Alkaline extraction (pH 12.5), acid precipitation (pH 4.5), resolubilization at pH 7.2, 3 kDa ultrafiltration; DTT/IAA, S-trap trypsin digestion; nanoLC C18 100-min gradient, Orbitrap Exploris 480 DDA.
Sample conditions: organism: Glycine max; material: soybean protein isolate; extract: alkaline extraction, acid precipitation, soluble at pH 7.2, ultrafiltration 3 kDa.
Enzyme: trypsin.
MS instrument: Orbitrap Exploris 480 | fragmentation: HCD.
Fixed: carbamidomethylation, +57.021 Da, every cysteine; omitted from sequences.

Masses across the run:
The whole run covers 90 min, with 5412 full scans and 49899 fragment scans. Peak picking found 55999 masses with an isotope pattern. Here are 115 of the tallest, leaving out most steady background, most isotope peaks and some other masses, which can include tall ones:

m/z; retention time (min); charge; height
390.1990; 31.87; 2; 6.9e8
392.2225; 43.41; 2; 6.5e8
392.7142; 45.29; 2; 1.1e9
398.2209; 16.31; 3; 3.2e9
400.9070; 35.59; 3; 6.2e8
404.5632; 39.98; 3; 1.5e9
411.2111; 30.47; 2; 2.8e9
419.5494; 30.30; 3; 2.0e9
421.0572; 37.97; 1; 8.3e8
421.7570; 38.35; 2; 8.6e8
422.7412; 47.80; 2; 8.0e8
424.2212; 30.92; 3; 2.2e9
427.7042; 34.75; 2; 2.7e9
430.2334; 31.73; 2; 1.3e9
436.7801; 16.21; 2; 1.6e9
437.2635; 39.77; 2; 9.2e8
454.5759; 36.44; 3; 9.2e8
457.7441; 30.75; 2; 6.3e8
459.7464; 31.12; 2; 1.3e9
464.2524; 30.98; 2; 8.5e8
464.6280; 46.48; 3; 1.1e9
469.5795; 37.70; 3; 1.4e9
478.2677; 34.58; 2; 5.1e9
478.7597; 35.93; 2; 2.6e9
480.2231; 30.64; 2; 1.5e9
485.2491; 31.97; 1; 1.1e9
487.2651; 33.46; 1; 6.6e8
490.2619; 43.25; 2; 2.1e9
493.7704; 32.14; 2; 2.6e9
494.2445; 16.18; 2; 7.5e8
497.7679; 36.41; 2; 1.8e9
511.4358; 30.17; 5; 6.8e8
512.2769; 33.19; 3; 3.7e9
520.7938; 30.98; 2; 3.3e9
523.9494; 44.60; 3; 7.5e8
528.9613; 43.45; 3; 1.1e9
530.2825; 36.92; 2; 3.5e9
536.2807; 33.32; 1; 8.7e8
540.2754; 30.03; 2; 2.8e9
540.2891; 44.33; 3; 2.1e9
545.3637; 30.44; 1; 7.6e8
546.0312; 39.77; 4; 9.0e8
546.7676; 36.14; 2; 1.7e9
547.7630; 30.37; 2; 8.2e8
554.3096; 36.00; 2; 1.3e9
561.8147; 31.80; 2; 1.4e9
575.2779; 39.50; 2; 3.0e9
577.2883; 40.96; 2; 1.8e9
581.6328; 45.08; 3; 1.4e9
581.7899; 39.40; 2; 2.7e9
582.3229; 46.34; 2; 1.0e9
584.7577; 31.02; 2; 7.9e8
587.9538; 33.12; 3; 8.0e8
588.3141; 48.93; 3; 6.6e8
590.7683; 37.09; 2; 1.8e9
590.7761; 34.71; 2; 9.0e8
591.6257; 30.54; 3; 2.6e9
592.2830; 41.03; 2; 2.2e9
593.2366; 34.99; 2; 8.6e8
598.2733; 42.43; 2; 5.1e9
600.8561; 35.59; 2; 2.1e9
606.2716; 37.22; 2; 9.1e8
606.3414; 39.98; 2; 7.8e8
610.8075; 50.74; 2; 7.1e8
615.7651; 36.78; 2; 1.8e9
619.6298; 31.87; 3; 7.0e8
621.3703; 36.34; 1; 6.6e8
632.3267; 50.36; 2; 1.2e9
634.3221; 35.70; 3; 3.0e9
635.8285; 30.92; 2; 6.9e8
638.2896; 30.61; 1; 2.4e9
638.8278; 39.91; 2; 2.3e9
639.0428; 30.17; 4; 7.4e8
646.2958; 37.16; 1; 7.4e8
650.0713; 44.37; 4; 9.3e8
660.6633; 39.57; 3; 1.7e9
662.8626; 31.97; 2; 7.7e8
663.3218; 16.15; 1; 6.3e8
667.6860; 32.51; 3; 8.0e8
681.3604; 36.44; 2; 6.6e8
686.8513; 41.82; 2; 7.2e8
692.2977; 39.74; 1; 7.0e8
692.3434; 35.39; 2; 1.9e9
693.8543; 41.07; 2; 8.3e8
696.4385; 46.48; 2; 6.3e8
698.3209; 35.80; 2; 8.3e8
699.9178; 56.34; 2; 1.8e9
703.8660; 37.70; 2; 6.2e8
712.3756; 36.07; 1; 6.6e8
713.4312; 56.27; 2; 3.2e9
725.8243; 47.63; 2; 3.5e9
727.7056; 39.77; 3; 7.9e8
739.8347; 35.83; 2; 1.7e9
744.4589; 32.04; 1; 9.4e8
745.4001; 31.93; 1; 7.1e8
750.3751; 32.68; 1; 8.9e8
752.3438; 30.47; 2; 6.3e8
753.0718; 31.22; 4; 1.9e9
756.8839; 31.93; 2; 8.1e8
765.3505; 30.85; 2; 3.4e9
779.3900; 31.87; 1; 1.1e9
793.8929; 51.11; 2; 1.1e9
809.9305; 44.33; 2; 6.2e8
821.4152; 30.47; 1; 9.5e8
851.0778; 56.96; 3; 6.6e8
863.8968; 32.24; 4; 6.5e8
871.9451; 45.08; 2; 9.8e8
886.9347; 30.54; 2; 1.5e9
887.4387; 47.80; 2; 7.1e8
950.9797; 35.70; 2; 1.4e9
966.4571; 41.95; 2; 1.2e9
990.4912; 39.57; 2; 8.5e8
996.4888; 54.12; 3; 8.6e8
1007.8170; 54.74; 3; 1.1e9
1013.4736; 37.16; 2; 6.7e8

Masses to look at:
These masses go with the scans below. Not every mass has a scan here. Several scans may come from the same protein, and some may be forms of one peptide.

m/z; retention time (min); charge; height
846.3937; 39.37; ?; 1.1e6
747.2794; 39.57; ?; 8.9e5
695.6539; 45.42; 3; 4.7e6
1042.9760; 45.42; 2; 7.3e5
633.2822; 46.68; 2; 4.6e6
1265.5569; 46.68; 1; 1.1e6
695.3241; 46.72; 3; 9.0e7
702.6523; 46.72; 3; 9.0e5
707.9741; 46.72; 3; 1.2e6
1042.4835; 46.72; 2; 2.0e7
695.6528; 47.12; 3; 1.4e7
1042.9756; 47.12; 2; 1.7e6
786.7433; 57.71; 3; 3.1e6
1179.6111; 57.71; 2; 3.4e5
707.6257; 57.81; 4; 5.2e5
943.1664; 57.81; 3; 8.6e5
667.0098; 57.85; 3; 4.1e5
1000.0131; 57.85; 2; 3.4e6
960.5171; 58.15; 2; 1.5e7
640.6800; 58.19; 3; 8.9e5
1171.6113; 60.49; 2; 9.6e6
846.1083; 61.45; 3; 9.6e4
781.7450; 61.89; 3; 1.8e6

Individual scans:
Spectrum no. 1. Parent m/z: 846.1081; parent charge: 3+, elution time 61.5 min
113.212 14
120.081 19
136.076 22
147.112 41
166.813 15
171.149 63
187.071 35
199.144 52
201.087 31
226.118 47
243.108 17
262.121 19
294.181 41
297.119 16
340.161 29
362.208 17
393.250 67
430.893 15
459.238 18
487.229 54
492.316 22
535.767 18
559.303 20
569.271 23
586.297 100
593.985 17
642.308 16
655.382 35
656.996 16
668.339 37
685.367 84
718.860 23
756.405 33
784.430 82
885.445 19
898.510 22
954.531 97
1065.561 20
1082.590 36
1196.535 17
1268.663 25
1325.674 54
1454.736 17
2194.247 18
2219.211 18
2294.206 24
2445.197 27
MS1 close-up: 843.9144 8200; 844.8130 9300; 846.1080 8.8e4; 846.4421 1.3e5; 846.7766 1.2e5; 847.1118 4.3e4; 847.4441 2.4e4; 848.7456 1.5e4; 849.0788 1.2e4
Assigned peaks:
- 120.08: immonium F
- 136.08: immonium Y
- 147.11: y1
- 171.15: a2
- 187.07: int GE
- 199.14: b2
- 201.09: int AE
- 226.12: int PQ
- 243.11: int QN
- 262.12: int NF
- 294.18: y2
- 340.16: int PQN
- 362.21: int YVV
- 393.25: y3
- 487.23: int PQNF
- 492.32: y4
- 586.30: int PQNFV
- 655.38: y5
- 668.34: b6-NH3
- 685.37: b6
- 718.86: y13-NH3 2+
- 784.43: b7
- 954.53: b9
- 1065.56: b10-H2O
- 1082.59: y9
- 1268.66: b12
- 1325.67: b13
- 1454.74: b14
Peptide: VVPQNFVVAEQGGEQGLEYVVFK
ID confidence: 98%
Protein: a variant or close relative of Glycinin G5 (GY5, P04347)

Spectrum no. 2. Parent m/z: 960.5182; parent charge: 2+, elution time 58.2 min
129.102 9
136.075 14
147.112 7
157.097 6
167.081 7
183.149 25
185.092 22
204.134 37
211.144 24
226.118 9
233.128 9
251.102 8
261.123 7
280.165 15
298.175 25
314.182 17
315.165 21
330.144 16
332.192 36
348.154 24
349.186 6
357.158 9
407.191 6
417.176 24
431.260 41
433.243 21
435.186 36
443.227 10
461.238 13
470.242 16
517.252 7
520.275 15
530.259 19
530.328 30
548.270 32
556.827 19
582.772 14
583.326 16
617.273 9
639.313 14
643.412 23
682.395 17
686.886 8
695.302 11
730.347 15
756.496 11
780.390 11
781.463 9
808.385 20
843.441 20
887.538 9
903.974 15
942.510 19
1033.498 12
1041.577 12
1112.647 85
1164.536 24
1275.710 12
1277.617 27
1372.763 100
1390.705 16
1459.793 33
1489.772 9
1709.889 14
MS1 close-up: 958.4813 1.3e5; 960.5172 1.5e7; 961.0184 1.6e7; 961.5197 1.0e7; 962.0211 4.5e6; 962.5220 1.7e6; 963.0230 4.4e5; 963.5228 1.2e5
Assigned peaks:
- 129.10: y1-H2O
- 136.08: immonium Y
- 147.11: y1
- 157.10: int PS-CO
- 167.08: int PS-H2O
- 183.15: a2
- 185.09: int PS
- 204.13: y2
- 211.14: b2
- 226.12: int PQ
- 233.13: int PY-CO
- 251.10: int SY
- 261.12: int PY
- 280.17: b3-H2O
- 298.18: b3
- 314.18: y3-H2O
- 315.17: y3-NH3
- 330.14: int PSY-H2O
- 332.19: y3
- 348.15: int PSY
- 357.16: int PQM
- 431.26: y4
- 433.24: a4
- 435.19: int PSYS
- 443.23: b4-H2O
- 461.24: b4
- 470.24: int PQMI
- 520.28: a5
- 530.26: b5-H2O
- 530.33: y5
- 548.27: b5
- 556.83: y10 2+
- 583.33: int PQMII
- 617.27: int PYPQM
- 643.41: y6
- 682.40: int PQMIIV
- 686.89: y12 2+
- 695.30: int PSYSPY
- 756.50: y7
- 780.39: a7
- 808.39: b7
- 887.54: y8
- 903.97: y16 2+
- 1033.50: b9
- 1112.65: y10
- 1164.54: b10
- 1275.71: y11
- 1277.62: b11
- 1372.76: y12
- 1390.71: b12
- 1459.79: y13
- 1489.77: b13
- 1709.89: y15
Peptide: LPSYSPYPQMIIVVQGK
ID confidence: 99%
Protein: a variant or close relative of Glycinin G5 (GY5, P04347)

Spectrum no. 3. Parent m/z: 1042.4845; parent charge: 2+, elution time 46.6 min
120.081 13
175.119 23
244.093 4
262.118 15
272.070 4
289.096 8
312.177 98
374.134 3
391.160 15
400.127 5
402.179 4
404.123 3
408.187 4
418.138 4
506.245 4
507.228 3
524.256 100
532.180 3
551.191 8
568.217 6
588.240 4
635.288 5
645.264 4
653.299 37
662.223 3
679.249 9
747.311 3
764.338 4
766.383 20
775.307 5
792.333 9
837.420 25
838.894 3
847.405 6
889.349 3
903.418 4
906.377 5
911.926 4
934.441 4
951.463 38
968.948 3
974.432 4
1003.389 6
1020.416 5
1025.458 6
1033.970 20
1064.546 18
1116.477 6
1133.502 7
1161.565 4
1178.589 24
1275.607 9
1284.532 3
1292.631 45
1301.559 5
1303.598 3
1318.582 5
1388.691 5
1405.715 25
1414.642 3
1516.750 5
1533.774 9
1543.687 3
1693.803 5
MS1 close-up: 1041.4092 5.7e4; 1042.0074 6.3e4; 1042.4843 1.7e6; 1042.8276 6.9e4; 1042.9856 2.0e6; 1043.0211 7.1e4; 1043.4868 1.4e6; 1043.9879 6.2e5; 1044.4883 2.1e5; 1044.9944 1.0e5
Assigned peaks:
- 120.08: immonium F
- 175.12: y1
- 244.09: int NE
- 262.12: b2
- 289.10: int CQ
- 312.18: y2
- 374.13: b3-NH3
- 391.16: b3
- 400.13: int ECQ-H2O
- 402.18: int CQL
- 404.12: int NEC
- 418.14: int ECQ
- 506.25: y4-H2O
- 507.23: y4-NH3
- 524.26: y4
- 532.18: int NECQ
- 551.19: b4
- 635.29: y5-H2O
- 653.30: y5
- 662.22: b5-NH3
- 679.25: b5
- 764.34: a6
- 766.38: y6
- 775.31: b6-NH3
- 792.33: b6
- 837.42: y7
- 838.89: y14-NH3 2+
- 847.41: y14 2+
- 889.35: b7-NH3
- 903.42: y15-NH3 2+
- 906.38: b7
- 911.93: y15 2+
- 934.44: y8-NH3
- 951.46: y8
- 968.95: y16 2+
- 1003.39: b8-NH3
- 1020.42: b8
- 1033.97: prec-NH3 2+
- 1064.55: y9
- 1116.48: b9-NH3
- 1133.50: b9
- 1161.57: y10-NH3
- 1178.59: y10
- 1275.61: y11-NH3
- 1292.63: y11
- 1301.56: b11-NH3
- 1318.58: b11
- 1388.69: y12-NH3
- 1405.72: y12
- 1414.64: b12-NH3
- 1516.75: y13-NH3
- 1533.77: y13
- 1543.69: b13-NH3
- 1693.80: y14
Peptide: FNECQLNNLNALEPDHR
ID confidence: 99%
Protein: Glycinin G5 (GY5, P04347)

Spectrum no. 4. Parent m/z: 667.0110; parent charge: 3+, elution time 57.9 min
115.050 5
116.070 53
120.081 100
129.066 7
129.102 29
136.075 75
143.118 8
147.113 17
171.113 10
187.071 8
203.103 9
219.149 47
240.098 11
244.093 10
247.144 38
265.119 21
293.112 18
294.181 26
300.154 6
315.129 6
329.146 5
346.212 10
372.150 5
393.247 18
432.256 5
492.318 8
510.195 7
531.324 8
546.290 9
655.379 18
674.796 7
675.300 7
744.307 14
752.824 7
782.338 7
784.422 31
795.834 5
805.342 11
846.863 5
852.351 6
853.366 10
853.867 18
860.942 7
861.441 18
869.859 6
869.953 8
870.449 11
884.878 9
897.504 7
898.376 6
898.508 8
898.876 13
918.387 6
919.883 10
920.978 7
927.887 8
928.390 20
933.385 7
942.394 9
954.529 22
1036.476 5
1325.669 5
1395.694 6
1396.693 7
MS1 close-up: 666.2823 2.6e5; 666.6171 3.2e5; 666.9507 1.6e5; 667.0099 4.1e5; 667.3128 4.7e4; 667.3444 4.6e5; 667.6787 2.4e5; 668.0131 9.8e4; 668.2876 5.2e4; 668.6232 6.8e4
Relative to scan 1, this peptide measures about 537.29 Da lighter. The peaks in common include that scan's y1, y2, y3, y4 and y5. Shifted by that mass: scan 1's b7 to 247.14 (b2 here).
Assigned peaks:
- 115.05: int GG
- 120.08: immonium F
- 129.10: y1-H2O
- 136.08: immonium Y
- 143.12: int VA-CO
- 147.11: y1
- 171.11: int VA
- 187.07: int GE
- 219.15: a2
- 244.09: int GGE
- 247.14: b2
- 265.12: int EY-CO
- 293.11: int EY
- 294.18: y2
- 300.15: int VAE
- 315.13: int EQG
- 329.15: int AEQ
- 346.21: b3
- 372.15: int EQGG
- 393.25: y3
- 492.32: y4
- 546.29: b5
- 655.38: y5
- 784.42: y6
- 897.50: y7
- 954.53: y8
- 1325.67: y12
Peptide: FVVAEQGGEQGLEYVVFK
ID confidence: 99%
Protein: a variant or close relative of Glycinin G5 (GY5, P04347)

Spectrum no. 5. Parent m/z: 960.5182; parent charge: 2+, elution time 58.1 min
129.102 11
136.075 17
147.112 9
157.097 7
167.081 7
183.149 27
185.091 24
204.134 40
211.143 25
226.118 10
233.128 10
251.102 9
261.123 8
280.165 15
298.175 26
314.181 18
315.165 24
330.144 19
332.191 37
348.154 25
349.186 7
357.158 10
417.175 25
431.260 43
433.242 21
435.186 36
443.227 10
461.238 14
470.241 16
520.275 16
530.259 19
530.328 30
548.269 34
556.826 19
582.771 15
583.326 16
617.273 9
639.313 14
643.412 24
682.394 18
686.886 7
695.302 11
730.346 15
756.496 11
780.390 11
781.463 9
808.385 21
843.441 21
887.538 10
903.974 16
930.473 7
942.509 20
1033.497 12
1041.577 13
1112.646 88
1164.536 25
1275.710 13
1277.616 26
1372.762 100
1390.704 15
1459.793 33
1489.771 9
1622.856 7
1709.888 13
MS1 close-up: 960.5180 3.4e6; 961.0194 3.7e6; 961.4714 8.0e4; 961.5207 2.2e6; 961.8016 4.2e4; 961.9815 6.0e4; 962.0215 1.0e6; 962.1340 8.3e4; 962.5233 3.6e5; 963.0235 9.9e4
Same precursor as scan 2 and at about the same time. Recurring here: that scan's y10, y10 2+, y11, y12, y12 2+, y13, y15 and y16 2+.
Assigned peaks:
- 129.10: y1-H2O
- 136.08: immonium Y
- 147.11: y1
- 157.10: int PS-CO
- 167.08: int PS-H2O
- 183.15: a2
- 185.09: int PS
- 204.13: y2
- 211.14: b2
- 226.12: int PQ
- 233.13: int PY-CO
- 251.10: int SY
- 261.12: int PY
- 280.17: b3-H2O
- 298.18: b3
- 314.18: y3-H2O
- 315.17: y3-NH3
- 330.14: int PSY-H2O
- 332.19: y3
- 348.15: int PSY
- 357.16: int PQM
- 431.26: y4
- 433.24: a4
- 435.19: int PSYS
- 443.23: b4-H2O
- 461.24: b4
- 470.24: int PQMI
- 520.28: a5
- 530.26: b5-H2O
- 530.33: y5
- 548.27: b5
- 556.83: y10 2+
- 583.33: int PQMII
- 617.27: int PYPQM
- 643.41: y6
- 682.39: int PQMIIV
- 686.89: y12 2+
- 695.30: int PSYSPY
- 756.50: y7
- 780.39: a7
- 808.39: b7
- 887.54: y8
- 903.97: y16 2+
- 1033.50: b9
- 1112.65: y10
- 1164.54: b10
- 1275.71: y11
- 1277.62: b11
- 1372.76: y12
- 1390.70: b12
- 1459.79: y13
- 1489.77: b13
- 1622.86: y14
- 1709.89: y15
Peptide: LPSYSPYPQMIIVVQGK
ID confidence: 99%
Protein: a variant or close relative of Glycinin G5 (GY5, P04347)

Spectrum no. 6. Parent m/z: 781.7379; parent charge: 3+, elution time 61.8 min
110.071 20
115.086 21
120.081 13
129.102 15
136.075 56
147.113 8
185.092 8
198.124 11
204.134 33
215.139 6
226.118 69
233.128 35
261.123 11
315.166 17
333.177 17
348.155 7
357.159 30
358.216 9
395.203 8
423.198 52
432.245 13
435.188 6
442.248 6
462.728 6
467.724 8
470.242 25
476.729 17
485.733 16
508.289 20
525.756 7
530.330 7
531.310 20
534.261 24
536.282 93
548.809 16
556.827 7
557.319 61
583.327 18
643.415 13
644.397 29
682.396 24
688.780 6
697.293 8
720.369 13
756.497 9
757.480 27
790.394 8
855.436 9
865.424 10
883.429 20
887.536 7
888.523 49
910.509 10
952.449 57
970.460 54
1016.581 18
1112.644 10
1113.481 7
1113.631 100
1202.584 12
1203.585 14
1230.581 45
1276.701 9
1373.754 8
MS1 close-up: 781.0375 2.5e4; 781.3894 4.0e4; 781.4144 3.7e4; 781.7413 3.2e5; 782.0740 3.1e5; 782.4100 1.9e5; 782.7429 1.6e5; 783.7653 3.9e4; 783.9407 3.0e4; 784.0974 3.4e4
Assigned peaks:
- 110.07: immonium H
- 129.10: y1-H2O
- 136.08: immonium Y
- 147.11: y1
- 185.09: int PS
- 198.12: int PQ-CO
- 204.13: y2
- 226.12: int PQ
- 233.13: int PY-CO
- 261.12: int PY
- 315.17: y3-H2O
- 333.18: y3
- 348.16: int PSY
- 357.16: int PQM
- 358.22: int MII
- 395.20: a4
- 423.20: b4
- 432.25: y4
- 435.19: int PSYS
- 470.24: int PQMI
- 476.73: b9-H2O 2+
- 485.73: b9 2+
- 508.29: a5
- 531.31: y5
- 534.26: b10 2+
- 536.28: b5
- 548.81: y10-NH3 2+
- 557.32: y10 2+
- 583.33: int PQMII
- 644.40: y6
- 682.40: int PQMIIV
- 720.37: b7
- 757.48: y7
- 855.44: a8
- 865.42: b8-H2O
- 883.43: b8
- 888.52: y8
- 952.45: b9-H2O
- 970.46: b9
- 1016.58: y9
- 1113.63: y10
- 1202.58: a11
- 1203.59: a11 iso1
- 1230.58: b11
- 1276.70: y11
- 1373.75: y12
Peptide: N[+0.9840]GLHLPSYSPYPQMIIVVQ[+0.9840]GK
ID confidence: 95%
Protein: a variant or close relative of Glycinin G5 (GY5, P04347)

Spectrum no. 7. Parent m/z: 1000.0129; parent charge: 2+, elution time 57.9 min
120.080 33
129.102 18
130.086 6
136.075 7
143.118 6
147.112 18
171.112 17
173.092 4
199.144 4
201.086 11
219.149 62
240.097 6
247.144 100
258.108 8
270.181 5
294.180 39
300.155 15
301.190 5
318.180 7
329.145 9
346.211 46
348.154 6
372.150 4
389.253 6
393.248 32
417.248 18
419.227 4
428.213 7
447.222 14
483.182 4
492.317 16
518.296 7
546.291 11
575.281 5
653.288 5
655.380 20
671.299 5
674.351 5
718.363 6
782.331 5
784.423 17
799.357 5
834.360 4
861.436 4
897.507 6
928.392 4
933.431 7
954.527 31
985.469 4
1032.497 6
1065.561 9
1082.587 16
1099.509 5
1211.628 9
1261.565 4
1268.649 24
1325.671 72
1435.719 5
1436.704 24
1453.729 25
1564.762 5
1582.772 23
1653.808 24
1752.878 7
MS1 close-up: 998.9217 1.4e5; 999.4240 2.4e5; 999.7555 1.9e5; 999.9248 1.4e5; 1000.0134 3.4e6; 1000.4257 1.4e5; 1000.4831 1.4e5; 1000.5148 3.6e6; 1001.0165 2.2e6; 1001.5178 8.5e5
Same neutral mass as scan 4, at another charge and at about the same time. Shared peaks include scan 4's y2, y3, y4, y5, y6, y7, y8 and y12.
Assigned peaks:
- 120.08: immonium F
- 129.10: y1-H2O
- 130.09: y1-NH3
- 136.08: immonium Y
- 143.12: int VA-CO
- 147.11: y1
- 171.11: int VA
- 173.09: int AE-CO
- 199.14: int VV
- 201.09: int AE
- 219.15: a2
- 240.10: int EQ-H2O
- 247.14: b2
- 258.11: int EQ
- 270.18: int VVA
- 294.18: y2
- 300.16: int VAE
- 329.15: int AEQ
- 346.21: b3
- 372.15: int EQGG
- 389.25: a4
- 393.25: y3
- 417.25: b4
- 428.21: int VAEQ
- 492.32: y4
- 518.30: a5
- 546.29: b5
- 655.38: y5
- 674.35: b6
- 718.36: y13-H2O 2+
- 784.42: y6
- 897.51: y7
- 954.53: y8
- 1065.56: y9-NH3
- 1082.59: y9
- 1211.63: y10
- 1268.65: y11
- 1325.67: y12
- 1435.72: y13-H2O
- 1436.70: y13-NH3
- 1453.73: y13
- 1564.76: y14-H2O
- 1582.77: y14
- 1653.81: y15
- 1752.88: y16
Peptide: FVVAEQGGEQGLEYVVFK
ID confidence: 99%
Protein: a variant or close relative of Glycinin G5 (GY5, P04347)

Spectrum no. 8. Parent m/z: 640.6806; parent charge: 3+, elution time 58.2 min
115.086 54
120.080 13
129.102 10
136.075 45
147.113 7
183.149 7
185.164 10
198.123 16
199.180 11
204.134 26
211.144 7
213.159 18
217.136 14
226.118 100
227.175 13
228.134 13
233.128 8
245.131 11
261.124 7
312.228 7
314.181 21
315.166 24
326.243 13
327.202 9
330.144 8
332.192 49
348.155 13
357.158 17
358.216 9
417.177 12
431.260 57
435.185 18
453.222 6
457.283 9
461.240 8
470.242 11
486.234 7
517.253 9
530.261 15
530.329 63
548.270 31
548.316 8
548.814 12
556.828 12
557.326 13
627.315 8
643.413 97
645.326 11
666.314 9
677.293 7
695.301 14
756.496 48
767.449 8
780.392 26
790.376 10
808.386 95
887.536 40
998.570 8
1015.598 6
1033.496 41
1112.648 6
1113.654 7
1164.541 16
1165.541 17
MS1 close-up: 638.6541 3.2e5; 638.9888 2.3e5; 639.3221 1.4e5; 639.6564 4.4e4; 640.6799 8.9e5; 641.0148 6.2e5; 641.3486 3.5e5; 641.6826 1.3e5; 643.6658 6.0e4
Same neutral mass as scan 2, in a different charge state and at about the same time. Recurring here: that scan's y3, y4, y5, y6, y7, y8, y10 and y10 2+.
Assigned peaks:
- 129.10: y1-H2O
- 136.08: immonium Y
- 147.11: y1
- 183.15: a2
- 185.16: int IV-CO
- 198.12: int PQ-CO
- 199.18: int II-CO
- 204.13: y2
- 211.14: b2
- 213.16: int IV
- 217.14: int MI-CO
- 226.12: int PQ
- 227.18: int II
- 228.13: int VQ
- 233.13: int PY-CO
- 245.13: int MI
- 261.12: int PY
- 312.23: int IVV
- 314.18: y3-H2O
- 315.17: y3-NH3
- 326.24: int IIV
- 327.20: int VVQ
- 330.14: int PSY-H2O
- 332.19: y3
- 348.16: int PSY
- 357.16: int PQM
- 358.22: int MII
- 431.26: y4
- 435.19: int PSYS
- 457.28: int MIIV
- 461.24: b4
- 470.24: int PQMI
- 486.23: int PYPQ
- 530.26: b5-H2O
- 530.33: y5
- 548.27: b5
- 548.32: y10-NH3 2+
- 556.83: y10 2+
- 557.33: y10 2+ iso1
- 627.32: b6-H2O
- 643.41: y6
- 645.33: b6
- 695.30: int PSYSPY
- 756.50: y7
- 780.39: a7
- 790.38: b7-H2O
- 808.39: b7
- 887.54: y8
- 998.57: y9-NH3
- 1015.60: y9
- 1033.50: b9
- 1112.65: y10
- 1113.65: y10 iso1
- 1164.54: b10
- 1165.54: b10 iso1
Peptide: LPSYSPYPQMIIVVQGK
ID confidence: 98%
Protein: a variant or close relative of Glycinin G5 (GY5, P04347)

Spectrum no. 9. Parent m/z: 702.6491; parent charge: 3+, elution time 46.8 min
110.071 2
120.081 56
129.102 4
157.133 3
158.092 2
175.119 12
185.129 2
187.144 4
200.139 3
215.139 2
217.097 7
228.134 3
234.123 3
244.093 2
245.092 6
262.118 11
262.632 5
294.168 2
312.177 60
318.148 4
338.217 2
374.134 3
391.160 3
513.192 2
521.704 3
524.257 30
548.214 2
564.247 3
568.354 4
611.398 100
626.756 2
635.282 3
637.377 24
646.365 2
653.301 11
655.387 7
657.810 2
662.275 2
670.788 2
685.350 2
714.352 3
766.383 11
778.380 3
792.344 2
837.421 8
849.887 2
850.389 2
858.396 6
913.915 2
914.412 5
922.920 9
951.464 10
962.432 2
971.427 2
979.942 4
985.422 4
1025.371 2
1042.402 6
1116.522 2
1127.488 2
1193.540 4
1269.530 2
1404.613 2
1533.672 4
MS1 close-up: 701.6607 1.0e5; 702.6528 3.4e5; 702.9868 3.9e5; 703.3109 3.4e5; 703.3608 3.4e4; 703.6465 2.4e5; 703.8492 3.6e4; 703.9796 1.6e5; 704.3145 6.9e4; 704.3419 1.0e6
Assigned peaks: no assignments
Peptide: none found

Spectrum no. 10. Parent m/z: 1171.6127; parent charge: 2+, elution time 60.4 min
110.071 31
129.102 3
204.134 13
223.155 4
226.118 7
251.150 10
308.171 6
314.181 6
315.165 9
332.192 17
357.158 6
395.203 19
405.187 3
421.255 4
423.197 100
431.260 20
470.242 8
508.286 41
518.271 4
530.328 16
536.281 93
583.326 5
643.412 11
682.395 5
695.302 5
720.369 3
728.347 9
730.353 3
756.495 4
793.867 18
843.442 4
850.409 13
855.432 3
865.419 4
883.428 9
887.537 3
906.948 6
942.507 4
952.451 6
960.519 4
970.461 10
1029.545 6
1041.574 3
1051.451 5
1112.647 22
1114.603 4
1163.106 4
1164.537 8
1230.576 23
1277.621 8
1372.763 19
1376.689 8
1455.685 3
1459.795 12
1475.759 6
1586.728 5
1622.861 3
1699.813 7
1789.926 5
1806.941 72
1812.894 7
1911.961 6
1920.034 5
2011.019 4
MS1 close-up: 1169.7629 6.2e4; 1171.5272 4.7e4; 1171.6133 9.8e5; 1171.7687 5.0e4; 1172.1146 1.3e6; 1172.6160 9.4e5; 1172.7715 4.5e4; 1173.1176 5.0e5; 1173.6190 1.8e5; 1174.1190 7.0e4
Compared with scan 6, this peptide measures about 0.98 Da lighter. The peaks in common include that scan's b4, b5, b7, b8, b9, b11 and y2. Shifted by that mass: that scan's y3 to 332.19, y4 to 431.26, y5 to 530.33, y6 to 643.41, y7 to 756.50.
Assigned peaks:
- 110.07: immonium H
- 129.10: y1-H2O
- 204.13: y2
- 223.16: int LH-CO
- 226.12: int PQ
- 251.15: int LH
- 308.17: int GLH
- 314.18: y3-H2O
- 315.17: y3-NH3
- 332.19: y3
- 357.16: int PQM
- 395.20: a4
- 405.19: b4-H2O
- 421.26: int GLHL
- 423.20: b4
- 431.26: y4
- 470.24: int PQMI
- 508.29: a5
- 518.27: b5-H2O
- 530.33: y5
- 536.28: b5
- 583.33: int PQMII
- 643.41: y6
- 682.40: int PQMIIV
- 695.30: int PSYSPY
- 720.37: b7
- 728.35: b13 2+
- 730.35: int PYPQMI
- 756.50: y7
- 793.87: b14 2+
- 850.41: b15 2+
- 855.43: a8
- 865.42: b8-H2O
- 883.43: b8
- 887.54: y8
- 906.95: b16 2+
- 952.45: b9-H2O
- 960.52: y17 2+
- 970.46: b9
- 1112.65: y10
- 1163.11: prec-NH3 2+
- 1230.58: b11
- 1372.76: y12
- 1455.69: b13
- 1459.80: y13
- 1586.73: b14
- 1622.86: y14
- 1699.81: b15
- 1789.93: y16-NH3
- 1806.94: y16
- 1812.89: b16
- 1911.96: b17
- 1920.03: y17
- 2011.02: b18
Peptide: N[+0.9840]GLHLPSYSPYPQMIIVVQGK
ID confidence: 80%
Other possibilities: none of these 20%
Protein: a variant or close relative of Glycinin G5 (GY5, P04347), if the peptide is right

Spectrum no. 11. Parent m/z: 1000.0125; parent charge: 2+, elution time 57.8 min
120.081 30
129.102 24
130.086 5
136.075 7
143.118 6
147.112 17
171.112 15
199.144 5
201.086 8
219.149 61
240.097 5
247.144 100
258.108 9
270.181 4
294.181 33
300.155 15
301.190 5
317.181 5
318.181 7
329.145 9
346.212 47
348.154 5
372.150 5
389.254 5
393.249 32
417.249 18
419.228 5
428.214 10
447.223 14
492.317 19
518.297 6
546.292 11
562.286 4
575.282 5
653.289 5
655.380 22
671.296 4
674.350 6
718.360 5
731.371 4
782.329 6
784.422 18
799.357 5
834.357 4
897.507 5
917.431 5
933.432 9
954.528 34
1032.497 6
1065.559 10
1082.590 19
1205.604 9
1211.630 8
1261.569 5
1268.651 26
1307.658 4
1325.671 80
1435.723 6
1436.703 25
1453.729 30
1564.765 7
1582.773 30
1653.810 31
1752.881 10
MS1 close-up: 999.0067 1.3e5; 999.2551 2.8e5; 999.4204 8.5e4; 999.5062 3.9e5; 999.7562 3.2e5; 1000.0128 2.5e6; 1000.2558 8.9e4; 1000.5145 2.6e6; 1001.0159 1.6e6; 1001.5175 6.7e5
Same neutral mass as scan 4, at another charge and at about the same time. Recurring here: scan 4's y2, y3, y4, y5, y6, y7, y8 and y12.
Assigned peaks:
- 120.08: immonium F
- 129.10: y1-H2O
- 130.09: y1-NH3
- 136.08: immonium Y
- 143.12: int VA-CO
- 147.11: y1
- 171.11: int VA
- 199.14: int VV
- 201.09: int AE
- 219.15: a2
- 240.10: int EQ-H2O
- 247.14: b2
- 258.11: int EQ
- 270.18: int VVA
- 294.18: y2
- 300.16: int VAE
- 329.15: int AEQ
- 346.21: b3
- 372.15: int EQGG
- 389.25: a4
- 393.25: y3
- 417.25: b4
- 428.21: int VAEQ
- 492.32: y4
- 518.30: a5
- 546.29: b5
- 655.38: y5
- 674.35: b6
- 718.36: y13-H2O 2+
- 731.37: b7
- 784.42: y6
- 897.51: y7
- 917.43: b9
- 954.53: y8
- 1065.56: y9-NH3
- 1082.59: y9
- 1211.63: y10
- 1268.65: y11
- 1307.66: y12-H2O
- 1325.67: y12
- 1435.72: y13-H2O
- 1436.70: y13-NH3
- 1453.73: y13
- 1564.77: y14-H2O
- 1582.77: y14
- 1653.81: y15
- 1752.88: y16
Peptide: FVVAEQGGEQGLEYVVFK
ID confidence: 99%
Protein: a variant or close relative of Glycinin G5 (GY5, P04347)

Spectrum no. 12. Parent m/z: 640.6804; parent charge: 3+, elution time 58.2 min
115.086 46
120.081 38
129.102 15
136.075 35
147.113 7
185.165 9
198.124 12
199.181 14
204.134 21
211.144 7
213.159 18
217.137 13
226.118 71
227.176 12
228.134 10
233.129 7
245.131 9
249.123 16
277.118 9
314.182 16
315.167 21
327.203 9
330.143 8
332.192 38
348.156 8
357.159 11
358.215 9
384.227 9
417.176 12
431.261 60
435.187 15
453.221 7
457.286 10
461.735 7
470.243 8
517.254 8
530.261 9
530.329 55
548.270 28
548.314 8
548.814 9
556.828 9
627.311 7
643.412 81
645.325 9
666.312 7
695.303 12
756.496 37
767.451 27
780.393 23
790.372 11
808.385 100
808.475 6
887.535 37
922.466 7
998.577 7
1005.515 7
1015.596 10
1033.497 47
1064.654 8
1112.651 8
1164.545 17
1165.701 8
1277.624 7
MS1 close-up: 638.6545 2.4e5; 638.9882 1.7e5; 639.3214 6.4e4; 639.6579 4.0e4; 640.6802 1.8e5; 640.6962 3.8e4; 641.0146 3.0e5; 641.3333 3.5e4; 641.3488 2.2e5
Same precursor as scan 8 and at about the same time. Shared peaks include that scan's y4, y5, y6, y7, y8, y9, y10 and y10 2+.
Assigned peaks:
- 129.10: y1-H2O
- 136.08: immonium Y
- 147.11: y1
- 185.17: int IV-CO
- 198.12: int PQ-CO
- 199.18: int II-CO
- 204.13: y2
- 211.14: b2
- 213.16: int IV
- 217.14: int MI-CO
- 226.12: int PQ
- 227.18: int II
- 228.13: int VQ
- 245.13: int MI
- 314.18: y3-H2O
- 315.17: y3-NH3
- 327.20: int VVQ
- 330.14: int PSY-H2O
- 332.19: y3
- 348.16: int PSY
- 357.16: int PQM
- 358.22: int MII
- 384.23: int VVQG
- 431.26: y4
- 435.19: int PSYS
- 457.29: int MIIV
- 470.24: int PQMI
- 530.26: b5-H2O
- 530.33: y5
- 548.27: b5
- 548.31: y10-NH3 2+
- 548.81: y10-NH3 2+ iso1
- 556.83: y10 2+
- 627.31: b6-H2O
- 643.41: y6
- 645.33: b6
- 695.30: int PSYSPY
- 756.50: y7
- 780.39: a7
- 790.37: b7-H2O
- 808.39: b7
- 887.54: y8
- 998.58: y9-NH3
- 1015.60: y9
- 1033.50: b9
- 1112.65: y10
- 1164.55: b10
- 1277.62: b11
Peptide: LPSYSPYPQMIIVVQGK
ID confidence: 98%
Protein: a variant or close relative of Glycinin G5 (GY5, P04347)

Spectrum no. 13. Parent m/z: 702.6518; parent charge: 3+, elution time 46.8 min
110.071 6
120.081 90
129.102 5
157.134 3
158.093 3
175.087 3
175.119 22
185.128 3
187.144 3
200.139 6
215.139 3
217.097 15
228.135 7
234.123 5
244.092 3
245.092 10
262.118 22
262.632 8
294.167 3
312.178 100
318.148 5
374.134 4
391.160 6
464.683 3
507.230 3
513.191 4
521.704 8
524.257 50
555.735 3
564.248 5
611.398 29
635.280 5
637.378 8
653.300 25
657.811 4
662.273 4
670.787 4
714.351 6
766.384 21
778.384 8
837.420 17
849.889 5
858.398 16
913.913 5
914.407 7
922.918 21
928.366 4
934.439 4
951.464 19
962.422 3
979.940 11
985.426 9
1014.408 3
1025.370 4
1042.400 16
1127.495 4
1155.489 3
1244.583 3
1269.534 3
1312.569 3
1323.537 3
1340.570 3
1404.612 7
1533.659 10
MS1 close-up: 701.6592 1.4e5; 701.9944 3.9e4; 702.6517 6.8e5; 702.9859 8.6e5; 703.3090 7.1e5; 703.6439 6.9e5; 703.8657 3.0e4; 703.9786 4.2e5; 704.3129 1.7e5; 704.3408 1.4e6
Assigned peaks: no assignments
Peptide: unidentified

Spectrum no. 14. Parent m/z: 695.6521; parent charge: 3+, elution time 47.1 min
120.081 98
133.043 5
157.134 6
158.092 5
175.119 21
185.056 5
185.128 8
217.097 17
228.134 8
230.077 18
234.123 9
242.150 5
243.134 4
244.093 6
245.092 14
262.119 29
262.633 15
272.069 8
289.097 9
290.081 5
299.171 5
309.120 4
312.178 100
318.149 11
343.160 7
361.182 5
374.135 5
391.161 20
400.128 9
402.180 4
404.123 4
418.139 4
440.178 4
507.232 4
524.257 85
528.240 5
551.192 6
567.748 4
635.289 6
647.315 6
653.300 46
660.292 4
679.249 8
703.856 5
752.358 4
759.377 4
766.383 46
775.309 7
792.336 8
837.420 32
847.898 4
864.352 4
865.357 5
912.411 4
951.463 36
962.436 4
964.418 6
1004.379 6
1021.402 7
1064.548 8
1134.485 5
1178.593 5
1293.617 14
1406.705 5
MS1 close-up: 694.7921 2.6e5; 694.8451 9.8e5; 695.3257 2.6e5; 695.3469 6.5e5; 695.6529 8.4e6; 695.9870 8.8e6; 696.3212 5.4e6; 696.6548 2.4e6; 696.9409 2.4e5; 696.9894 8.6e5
Against scan 3, this peptide measures about 0.98 Da heavier. The peaks in common include that scan's y2, y4, y5, y6, y7, y8, y9 and y10. Moved by the same mass, divided by the ion's charge: that scan's b8 to 1021.40, b9 to 1134.49, y11 to 1293.62, y12 to 1406.71, y14 2+ to 847.90.
Assigned peaks:
- 120.08: immonium F
- 133.04: immonium C(cam)
- 157.13: int AL-CO
- 158.09: y1-NH3
- 175.12: y1
- 185.13: int AL
- 228.13: int NL
- 230.08: int N[+0.9840]N
- 234.12: a2
- 242.15: int QL
- 243.13: int LE
- 244.09: int NE
- 245.09: b2-NH3
- 262.12: b2
- 262.63: y4 2+
- 272.07: int EC-H2O
- 289.10: int CQ
- 290.08: int EC
- 299.17: int LNA
- 312.18: y2
- 318.15: y5-H2O 2+
- 343.16: int LN[+0.9840]N
- 374.14: b3-NH3
- 391.16: b3
- 400.13: int ECQ-H2O
- 402.18: int CQL
- 404.12: int NEC
- 418.14: int ECQ
- 507.23: y4-NH3
- 524.26: y4
- 551.19: b4
- 635.29: y5-H2O
- 647.32: y11 2+
- 653.30: y5
- 679.25: b5
- 703.86: y12 2+
- 759.38: y13-NH3 2+
- 766.38: y6
- 775.31: b6-NH3
- 792.34: b6
- 837.42: y7
- 847.90: y14 2+
- 951.46: y8
- 1004.38: b8-NH3
- 1021.40: b8
- 1064.55: y9
- 1134.49: b9
- 1178.59: y10
- 1293.62: y11
- 1406.71: y12
Peptide: FNECQLN[+0.9840]NLNALEPDHR
ID confidence: 90%
Other possibilities: FNECQLNN[+0.9840]LNALEPDHR 5%
Protein: Glycinin G5 (GY5, P04347)

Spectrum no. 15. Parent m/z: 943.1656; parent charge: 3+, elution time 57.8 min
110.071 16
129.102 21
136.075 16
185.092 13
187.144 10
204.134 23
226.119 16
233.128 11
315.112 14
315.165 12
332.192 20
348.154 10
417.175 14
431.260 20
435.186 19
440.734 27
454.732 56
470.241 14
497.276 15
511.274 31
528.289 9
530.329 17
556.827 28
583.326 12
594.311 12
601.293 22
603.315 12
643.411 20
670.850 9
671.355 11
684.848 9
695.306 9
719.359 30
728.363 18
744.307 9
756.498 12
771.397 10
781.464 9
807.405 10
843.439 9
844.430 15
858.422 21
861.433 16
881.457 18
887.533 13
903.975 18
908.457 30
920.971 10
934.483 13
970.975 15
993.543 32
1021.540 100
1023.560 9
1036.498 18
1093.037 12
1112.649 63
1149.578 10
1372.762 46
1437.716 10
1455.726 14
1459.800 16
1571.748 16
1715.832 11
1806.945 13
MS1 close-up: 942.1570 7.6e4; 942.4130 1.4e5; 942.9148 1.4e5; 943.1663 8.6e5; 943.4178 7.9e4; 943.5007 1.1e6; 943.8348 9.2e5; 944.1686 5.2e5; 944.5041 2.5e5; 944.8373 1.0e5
Relative to scan 2, this peptide measures about 907.45 Da heavier. Shared peaks include scan 2's y6, y7, y8, y10, y10 2+, y12, y13 and y16 2+. Shifted by that mass: scan 2's b5 to 1455.73 (b13 here), b7 to 1715.83 (b15 here).
Assigned peaks:
- 110.07: immonium H
- 129.10: y1-H2O
- 136.08: immonium Y
- 185.09: int PS
- 187.14: a2
- 204.13: y2
- 226.12: int PQ
- 315.17: y3-NH3
- 332.19: y3
- 348.15: int PSY
- 431.26: y4
- 435.19: int PSYS
- 454.73: b8 2+
- 470.24: int PQMI
- 511.27: b9 2+
- 530.33: y5
- 556.83: y10 2+
- 583.33: int PQMII
- 594.31: b11-H2O 2+
- 601.29: b5
- 603.32: b11 2+
- 643.41: y6
- 684.85: b12 2+
- 695.31: int PSYSPY
- 719.36: b13-H2O 2+
- 728.36: b13 2+
- 756.50: y7
- 771.40: b7
- 858.42: b15 2+
- 887.53: y8
- 903.98: y16 2+
- 908.46: b8
- 970.98: b17 2+
- 993.54: a9
- 1021.54: b9
- 1036.50: b18 2+
- 1093.04: b19 2+
- 1112.65: y10
- 1149.58: b20 2+
- 1372.76: y12
- 1437.72: b13-H2O
- 1455.73: b13
- 1459.80: y13
- 1715.83: b15
- 1806.95: y16
Peptide: TLN[+0.9840]RN[+0.9840]GLHLPSYSPYPQMIIVVQGK
ID confidence: 95%
Protein: a variant or close relative of Glycinin G5 (GY5, P04347)

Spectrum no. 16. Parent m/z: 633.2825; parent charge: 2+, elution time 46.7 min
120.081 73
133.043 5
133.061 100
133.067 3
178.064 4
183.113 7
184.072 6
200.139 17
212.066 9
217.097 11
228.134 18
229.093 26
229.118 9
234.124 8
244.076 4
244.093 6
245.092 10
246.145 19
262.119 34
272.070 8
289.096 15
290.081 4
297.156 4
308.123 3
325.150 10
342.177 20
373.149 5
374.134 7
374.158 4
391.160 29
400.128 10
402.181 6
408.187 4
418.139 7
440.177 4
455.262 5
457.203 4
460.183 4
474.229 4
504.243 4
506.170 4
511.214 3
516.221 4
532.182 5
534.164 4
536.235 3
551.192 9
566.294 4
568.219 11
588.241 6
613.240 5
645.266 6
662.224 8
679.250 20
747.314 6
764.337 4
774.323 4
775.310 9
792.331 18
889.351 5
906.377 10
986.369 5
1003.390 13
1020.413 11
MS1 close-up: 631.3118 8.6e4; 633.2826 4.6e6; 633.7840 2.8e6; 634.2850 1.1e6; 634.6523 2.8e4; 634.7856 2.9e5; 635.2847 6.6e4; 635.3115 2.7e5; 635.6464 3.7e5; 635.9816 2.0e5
Compared with scan 3, the neutral mass is about 818.40 Da lighter. The peaks in common include scan 3's b2, b3, b4, b5, b6, b7 and b8. Moved by the same mass: that scan's y8 to 133.06 (y1 here), y9 to 246.15 (y2 here), y11 to 474.23 (y4 here).
Assigned peaks:
- 120.08: immonium F
- 133.04: immonium C(cam)
- 133.06: y1
- 228.13: y2-H2O
- 229.09: int NN
- 229.12: y2-NH3
- 234.12: a2
- 244.09: int NE
- 245.09: b2-NH3
- 246.15: y2
- 262.12: b2
- 272.07: int EC-H2O
- 289.10: int CQ
- 290.08: int EC
- 342.18: y3-H2O
- 373.15: b3-H2O
- 374.13: b3-NH3
- 391.16: b3
- 400.13: int ECQ-H2O
- 402.18: int CQL
- 418.14: int ECQ
- 455.26: int LNNL
- 457.20: y4-NH3
- 474.23: y4
- 516.22: int CQLN
- 532.18: int NECQ
- 534.16: b4-NH3
- 551.19: b4
- 662.22: b5-NH3
- 679.25: b5
- 764.34: a6
- 774.32: b6-H2O
- 775.31: b6-NH3
- 792.33: b6
- 889.35: b7-NH3
- 906.38: b7
- 1003.39: b8-NH3
- 1020.41: b8
Peptide: FNECQLNNLN
ID confidence: 99%
Protein: Glycinin G5 (GY5, P04347)

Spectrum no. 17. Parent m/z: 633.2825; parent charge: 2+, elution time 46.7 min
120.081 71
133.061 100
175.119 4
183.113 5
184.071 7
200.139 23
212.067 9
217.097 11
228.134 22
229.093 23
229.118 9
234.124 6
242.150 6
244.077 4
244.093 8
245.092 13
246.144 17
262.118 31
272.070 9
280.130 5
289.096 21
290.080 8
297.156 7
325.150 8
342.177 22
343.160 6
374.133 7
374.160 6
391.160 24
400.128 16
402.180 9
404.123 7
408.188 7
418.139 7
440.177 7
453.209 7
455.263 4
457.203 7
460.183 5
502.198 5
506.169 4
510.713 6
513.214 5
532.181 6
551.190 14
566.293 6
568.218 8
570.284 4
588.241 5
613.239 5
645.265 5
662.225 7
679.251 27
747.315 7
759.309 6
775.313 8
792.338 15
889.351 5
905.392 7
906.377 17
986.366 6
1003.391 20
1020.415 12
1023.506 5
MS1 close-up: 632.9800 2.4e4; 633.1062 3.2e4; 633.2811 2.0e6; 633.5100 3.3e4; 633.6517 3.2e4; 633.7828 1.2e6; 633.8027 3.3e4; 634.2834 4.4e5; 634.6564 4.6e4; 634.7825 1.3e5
Same precursor as scan 16 and at about the same time. Recurring here: scan 16's b3, b4, b5, b6, b7, b8, y1 and y2.
Assigned peaks:
- 120.08: immonium F
- 133.06: y1
- 228.13: y2-H2O
- 229.09: int NN
- 229.12: y2-NH3
- 234.12: a2
- 242.15: int QL
- 244.09: int NE
- 245.09: b2-NH3
- 246.14: y2
- 262.12: b2
- 272.07: int EC-H2O
- 289.10: int CQ
- 290.08: int EC
- 342.18: y3-H2O
- 343.16: y3-NH3
- 374.13: b3-NH3
- 391.16: b3
- 400.13: int ECQ-H2O
- 402.18: int CQL
- 404.12: int NEC
- 418.14: int ECQ
- 455.26: int LNNL
- 457.20: y4-NH3
- 532.18: int NECQ
- 551.19: b4
- 570.28: y5-NH3
- 662.23: b5-NH3
- 679.25: b5
- 775.31: b6-NH3
- 792.34: b6
- 889.35: b7-NH3
- 906.38: b7
- 1003.39: b8-NH3
- 1020.42: b8
Peptide: FNECQLNNLN
ID confidence: 99%
Protein: Glycinin G5 (GY5, P04347)

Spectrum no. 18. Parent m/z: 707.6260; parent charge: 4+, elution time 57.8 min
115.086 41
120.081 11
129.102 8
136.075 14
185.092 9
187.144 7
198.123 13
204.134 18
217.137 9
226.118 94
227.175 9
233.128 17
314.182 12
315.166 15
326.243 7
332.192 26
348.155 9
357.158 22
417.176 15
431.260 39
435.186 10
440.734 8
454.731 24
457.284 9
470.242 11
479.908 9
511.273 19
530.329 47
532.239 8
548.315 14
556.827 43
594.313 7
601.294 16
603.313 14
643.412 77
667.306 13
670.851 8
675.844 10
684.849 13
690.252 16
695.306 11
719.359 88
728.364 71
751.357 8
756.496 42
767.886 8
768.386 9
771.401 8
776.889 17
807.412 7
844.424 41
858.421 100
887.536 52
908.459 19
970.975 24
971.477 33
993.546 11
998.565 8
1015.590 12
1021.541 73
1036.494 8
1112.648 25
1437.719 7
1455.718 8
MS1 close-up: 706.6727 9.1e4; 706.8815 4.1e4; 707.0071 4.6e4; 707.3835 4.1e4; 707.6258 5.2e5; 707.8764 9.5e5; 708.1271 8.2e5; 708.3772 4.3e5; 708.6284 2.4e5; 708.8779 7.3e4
The same neutral mass as scan 15, at another charge and at about the same time. The peaks in common include that scan's y3, y4, y5, y6, y7, y8, y10 and y10 2+.
Assigned peaks:
- 129.10: y1-H2O
- 136.08: immonium Y
- 185.09: int PS
- 187.14: a2
- 198.12: int PQ-CO
- 204.13: y2
- 226.12: int PQ
- 227.18: int II
- 314.18: y3-H2O
- 315.17: y3-NH3
- 326.24: int IIV
- 332.19: y3
- 348.16: int PSY
- 357.16: int PQM
- 431.26: y4
- 435.19: int PSYS
- 454.73: b8 2+
- 457.28: int MIIV
- 470.24: int PQMI
- 511.27: b9 2+
- 530.33: y5
- 532.24: int PSYSP
- 548.32: y10-NH3 2+
- 556.83: y10 2+
- 594.31: b11-H2O 2+
- 601.29: b5
- 603.31: b11 2+
- 643.41: y6
- 675.84: b12-H2O 2+
- 684.85: b12 2+
- 695.31: int PSYSPY
- 719.36: b13-H2O 2+
- 728.36: b13 2+
- 756.50: y7
- 767.89: b14-H2O 2+
- 768.39: b14-H2O 2+ iso1
- 771.40: b7
- 776.89: b14 2+
- 858.42: b15 2+
- 887.54: y8
- 908.46: b8
- 970.98: b17 2+
- 971.48: b17 2+ iso1
- 993.55: a9
- 998.57: y9-NH3
- 1015.59: y9
- 1021.54: b9
- 1036.49: b18 2+
- 1112.65: y10
- 1437.72: b13-H2O
- 1455.72: b13
Peptide: TLN[+0.9840]RN[+0.9840]GLHLPSYSPYPQMIIVVQGK
ID confidence: 95%
Protein: a variant or close relative of Glycinin G5 (GY5, P04347)

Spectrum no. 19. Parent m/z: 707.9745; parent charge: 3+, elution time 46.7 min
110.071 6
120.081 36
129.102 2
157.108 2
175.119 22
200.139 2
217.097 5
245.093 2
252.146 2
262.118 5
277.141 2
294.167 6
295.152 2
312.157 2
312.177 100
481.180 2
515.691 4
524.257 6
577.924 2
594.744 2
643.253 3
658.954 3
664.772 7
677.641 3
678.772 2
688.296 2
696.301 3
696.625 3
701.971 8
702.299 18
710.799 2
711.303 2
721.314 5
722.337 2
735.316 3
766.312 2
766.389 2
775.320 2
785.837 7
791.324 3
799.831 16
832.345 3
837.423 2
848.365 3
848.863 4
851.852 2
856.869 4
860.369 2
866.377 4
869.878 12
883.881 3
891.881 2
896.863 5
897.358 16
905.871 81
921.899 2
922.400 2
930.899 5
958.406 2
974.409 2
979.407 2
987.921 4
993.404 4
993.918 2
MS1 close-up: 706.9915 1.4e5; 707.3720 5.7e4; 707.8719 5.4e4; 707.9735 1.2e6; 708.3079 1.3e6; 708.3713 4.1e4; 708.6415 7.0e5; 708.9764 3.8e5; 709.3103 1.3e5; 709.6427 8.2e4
Assigned peaks: no assignments
Peptide: no confident match

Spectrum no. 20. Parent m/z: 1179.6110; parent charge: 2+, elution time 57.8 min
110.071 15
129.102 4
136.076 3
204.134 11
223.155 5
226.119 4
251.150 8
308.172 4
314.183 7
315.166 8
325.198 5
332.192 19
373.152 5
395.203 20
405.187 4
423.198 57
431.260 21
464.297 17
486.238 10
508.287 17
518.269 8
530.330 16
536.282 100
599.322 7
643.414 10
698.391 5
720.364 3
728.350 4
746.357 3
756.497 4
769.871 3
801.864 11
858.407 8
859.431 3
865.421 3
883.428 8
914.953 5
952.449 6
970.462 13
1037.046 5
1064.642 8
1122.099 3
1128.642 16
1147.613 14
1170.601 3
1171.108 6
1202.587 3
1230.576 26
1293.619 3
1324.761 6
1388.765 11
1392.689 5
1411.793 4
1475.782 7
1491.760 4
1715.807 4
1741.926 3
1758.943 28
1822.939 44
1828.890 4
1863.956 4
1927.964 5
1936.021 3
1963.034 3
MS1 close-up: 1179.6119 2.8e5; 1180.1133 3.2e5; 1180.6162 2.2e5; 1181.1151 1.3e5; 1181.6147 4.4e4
Against scan 6, the neutral mass is about 15.02 Da heavier. Shared peaks include that scan's b4, b5, b7, b8, b9, b11 and y2. Moved by the same mass: scan 6's y10 to 1128.64, y12 to 1388.77.
Assigned peaks:
- 110.07: immonium H
- 129.10: y1-H2O
- 136.08: immonium Y
- 204.13: y2
- 223.16: int LH-CO
- 226.12: int PQ
- 251.15: int LH
- 308.17: int GLH
- 314.18: y3-H2O
- 315.17: y3-NH3
- 332.19: y3
- 373.15: int PQM[+15.9949]
- 395.20: a4
- 405.19: b4-H2O
- 423.20: b4
- 431.26: y4
- 486.24: int PYPQ
- 508.29: a5
- 518.27: b5-H2O
- 530.33: y5
- 536.28: b5
- 599.32: int PQM[+15.9949]II
- 643.41: y6
- 698.39: int PQM[+15.9949]IIV
- 720.36: b7
- 728.35: b13 2+
- 746.36: int PYPQM[+15.9949]I
- 756.50: y7
- 801.86: b14 2+
- 858.41: b15 2+
- 865.42: b8-H2O
- 883.43: b8
- 914.95: b16 2+
- 952.45: b9-H2O
- 970.46: b9
- 1037.05: y18 2+
- 1064.64: y10-CH4SO
- 1122.10: y20 2+
- 1128.64: y10
- 1147.61: prec-CH4SO 2+
- 1170.60: prec-H2O 2+
- 1171.11: prec-H2O 2+ iso1
- 1202.59: a11
- 1230.58: b11
- 1324.76: y12-CH4SO
- 1388.77: y12
- 1411.79: y13-CH4SO
- 1475.78: y13
- 1715.81: b15
- 1758.94: y16-CH4SO
- 1822.94: y16
- 1828.89: b16
- 1863.96: b17-CH4SO
- 1927.96: b17
- 1936.02: y17
- 1963.03: b18-CH4SO
Peptide: N[+0.9840]GLHLPSYSPYPQM[+15.9949]IIVVQGK
ID confidence: 98%
Protein: a variant or close relative of Glycinin G5 (GY5, P04347)

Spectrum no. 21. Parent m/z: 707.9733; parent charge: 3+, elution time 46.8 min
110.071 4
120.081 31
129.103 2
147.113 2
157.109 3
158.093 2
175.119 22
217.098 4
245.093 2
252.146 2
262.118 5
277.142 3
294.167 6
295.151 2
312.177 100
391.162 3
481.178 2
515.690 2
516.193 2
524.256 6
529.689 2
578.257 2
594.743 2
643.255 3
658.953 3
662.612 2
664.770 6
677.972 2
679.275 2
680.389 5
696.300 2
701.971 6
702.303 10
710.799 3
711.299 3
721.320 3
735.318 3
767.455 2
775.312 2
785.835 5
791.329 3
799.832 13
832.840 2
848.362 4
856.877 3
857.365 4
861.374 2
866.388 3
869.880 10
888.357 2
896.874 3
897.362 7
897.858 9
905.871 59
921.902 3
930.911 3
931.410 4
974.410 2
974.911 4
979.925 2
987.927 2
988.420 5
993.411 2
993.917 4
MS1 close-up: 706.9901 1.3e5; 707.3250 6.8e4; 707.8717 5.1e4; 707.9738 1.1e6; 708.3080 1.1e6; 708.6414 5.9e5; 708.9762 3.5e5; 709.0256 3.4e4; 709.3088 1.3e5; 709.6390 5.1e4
Assigned peaks: no assignments
Peptide: no confident match

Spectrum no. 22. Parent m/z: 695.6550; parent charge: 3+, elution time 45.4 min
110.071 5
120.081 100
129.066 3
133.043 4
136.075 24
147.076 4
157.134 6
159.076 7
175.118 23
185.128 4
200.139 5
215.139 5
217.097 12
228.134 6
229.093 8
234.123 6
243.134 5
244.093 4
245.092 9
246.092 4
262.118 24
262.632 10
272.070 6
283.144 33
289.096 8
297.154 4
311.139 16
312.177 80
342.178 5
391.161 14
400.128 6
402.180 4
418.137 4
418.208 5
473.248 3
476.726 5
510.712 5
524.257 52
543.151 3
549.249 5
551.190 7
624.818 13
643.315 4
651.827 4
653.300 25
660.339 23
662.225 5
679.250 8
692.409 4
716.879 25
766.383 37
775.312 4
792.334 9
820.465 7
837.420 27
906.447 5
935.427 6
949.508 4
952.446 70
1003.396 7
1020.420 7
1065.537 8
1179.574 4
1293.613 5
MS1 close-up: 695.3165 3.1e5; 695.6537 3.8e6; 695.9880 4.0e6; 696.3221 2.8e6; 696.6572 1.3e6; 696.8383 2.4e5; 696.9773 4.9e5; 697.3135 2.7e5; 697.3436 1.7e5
The same precursor as scan 14, but 2 min earlier. A modification may sit on another residue here, which would move the fragments between the two sites. Shared peaks include scan 14's y1, y2, y4, y4 2+, y5, y6, y7 and y11.
Assigned peaks:
- 110.07: immonium H
- 120.08: immonium F
- 133.04: immonium C(cam)
- 157.13: int AL-CO
- 175.12: y1
- 185.13: int AL
- 200.14: int LN-CO
- 215.14: int LE-CO
- 228.13: int LN
- 229.09: int NN
- 234.12: a2
- 243.13: int LE
- 244.09: int NE
- 245.09: b2-NH3
- 262.12: b2
- 262.63: y4 2+
- 289.10: int CQ
- 312.18: y2
- 342.18: int LNN
- 391.16: b3
- 400.13: int ECQ-H2O
- 402.18: int CQL
- 418.14: int ECQ
- 476.73: y8 2+
- 524.26: y4
- 551.19: b4
- 653.30: y5
- 662.23: b5-NH3
- 679.25: b5
- 766.38: y6
- 775.31: b6-NH3
- 792.33: b6
- 837.42: y7
- 935.43: y8-NH3
- 952.45: y8
- 1003.40: b8-NH3
- 1020.42: b8
- 1065.54: y9
- 1179.57: y10
- 1293.61: y11
Peptide: FNECQLNNLN[+0.9840]ALEPDHR
ID confidence: 99%
Protein: Glycinin G5 (GY5, P04347)

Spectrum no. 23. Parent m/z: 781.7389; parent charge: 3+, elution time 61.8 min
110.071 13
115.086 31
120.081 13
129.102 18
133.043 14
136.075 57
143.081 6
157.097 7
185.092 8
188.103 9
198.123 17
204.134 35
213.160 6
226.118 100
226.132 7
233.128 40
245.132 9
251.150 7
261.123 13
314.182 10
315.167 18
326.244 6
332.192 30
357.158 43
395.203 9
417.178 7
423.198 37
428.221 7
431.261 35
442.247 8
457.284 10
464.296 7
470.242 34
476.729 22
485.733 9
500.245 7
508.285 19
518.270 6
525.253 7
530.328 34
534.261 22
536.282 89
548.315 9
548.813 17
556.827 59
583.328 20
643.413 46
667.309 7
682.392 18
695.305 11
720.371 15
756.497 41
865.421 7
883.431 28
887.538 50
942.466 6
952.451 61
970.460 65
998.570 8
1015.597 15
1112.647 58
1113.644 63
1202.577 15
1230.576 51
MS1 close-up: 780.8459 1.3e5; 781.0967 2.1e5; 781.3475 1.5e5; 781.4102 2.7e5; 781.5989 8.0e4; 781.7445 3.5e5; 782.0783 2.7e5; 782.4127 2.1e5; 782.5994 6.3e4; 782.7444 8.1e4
Assigned peaks:
- 110.07: immonium H
- 129.10: y1-H2O
- 136.08: immonium Y
- 157.10: int PS-CO
- 185.09: int PS
- 198.12: int PQ-CO
- 204.13: y2
- 213.16: int IV
- 226.12: int PQ
- 233.13: int PY-CO
- 245.13: int MI
- 251.15: int LH
- 261.12: int PY
- 314.18: y3-H2O
- 315.17: y3-NH3
- 326.24: int IIV
- 332.19: y3
- 357.16: int PQM
- 395.20: a4
- 423.20: b4
- 431.26: y4
- 457.28: int MIIV
- 470.24: int PQMI
- 476.73: b9-H2O 2+
- 485.73: b9 2+
- 508.29: a5
- 518.27: b5-H2O
- 525.25: b10-H2O 2+
- 530.33: y5
- 534.26: b10 2+
- 536.28: b5
- 548.32: y10-NH3 2+
- 548.81: y10-NH3 2+ iso1
- 556.83: y10 2+
- 583.33: int PQMII
- 643.41: y6
- 682.39: int PQMIIV
- 695.31: int PSYSPY
- 720.37: b7
- 756.50: y7
- 865.42: b8-H2O
- 883.43: b8
- 887.54: y8
- 942.47: a9
- 952.45: b9-H2O
- 970.46: b9
- 998.57: y9-NH3
- 1015.60: y9
- 1112.65: y10
- 1113.64: y10 iso1
- 1202.58: a11
- 1230.58: b11
Peptide: N[+0.9840]GLHLPSYSPYPQMIIVVQGK with an M+1 precursor
ID confidence: 90%
Protein: a variant or close relative of Glycinin G5 (GY5, P04347)

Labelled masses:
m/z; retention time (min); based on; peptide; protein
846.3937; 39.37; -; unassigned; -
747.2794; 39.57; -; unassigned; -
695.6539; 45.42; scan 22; FNECQLNNLN[+0.9840]ALEPDHR; GY5
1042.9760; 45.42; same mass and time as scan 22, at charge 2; FNECQLNNLN[+0.9840]ALEPDHR; GY5
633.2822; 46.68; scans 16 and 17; FNECQLNNLN; GY5
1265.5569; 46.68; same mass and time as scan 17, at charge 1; FNECQLNNLN; GY5
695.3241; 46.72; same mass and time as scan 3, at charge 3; FNECQLNNLNALEPDHR; GY5
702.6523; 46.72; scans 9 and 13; unassigned; -
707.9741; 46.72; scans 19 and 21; unassigned; -
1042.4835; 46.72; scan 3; FNECQLNNLNALEPDHR; GY5
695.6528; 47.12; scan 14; FNECQLN[+0.9840]NLNALEPDHR (site uncertain); GY5
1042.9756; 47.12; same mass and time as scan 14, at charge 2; FNECQLN[+0.9840]NLNALEPDHR (site uncertain); GY5
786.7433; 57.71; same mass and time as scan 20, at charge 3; N[+0.9840]GLHLPSYSPYPQM[+15.9949]IIVVQGK; a variant or close relative of GY5
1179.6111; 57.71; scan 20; N[+0.9840]GLHLPSYSPYPQM[+15.9949]IIVVQGK; a variant or close relative of GY5
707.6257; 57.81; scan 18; TLN[+0.9840]RN[+0.9840]GLHLPSYSPYPQMIIVVQGK; a variant or close relative of GY5
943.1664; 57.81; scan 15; TLN[+0.9840]RN[+0.9840]GLHLPSYSPYPQMIIVVQGK; a variant or close relative of GY5
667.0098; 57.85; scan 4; FVVAEQGGEQGLEYVVFK; a variant or close relative of GY5
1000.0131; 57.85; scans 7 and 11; FVVAEQGGEQGLEYVVFK; a variant or close relative of GY5
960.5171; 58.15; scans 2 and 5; LPSYSPYPQMIIVVQGK; a variant or close relative of GY5
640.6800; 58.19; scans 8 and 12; LPSYSPYPQMIIVVQGK; a variant or close relative of GY5
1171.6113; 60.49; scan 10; N[+0.9840]GLHLPSYSPYPQMIIVVQGK (uncertain); a variant or close relative of GY5, if the peptide is right
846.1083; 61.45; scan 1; VVPQNFVVAEQGGEQGLEYVVFK; a variant or close relative of GY5
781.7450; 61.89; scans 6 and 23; N[+0.9840]GLHLPSYSPYPQMIIVVQ[+0.9840]GK; a variant or close relative of GY5

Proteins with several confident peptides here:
- Scans 1, 2, 3, 4, 5, 6, 7, 8, 11, 12, 14, 15, 16, 17, 18, 20, 22 and 23: 7 peptides of Glycinin G5 (GY5, P04347) or of its close relatives. Scan 10 may belong here too.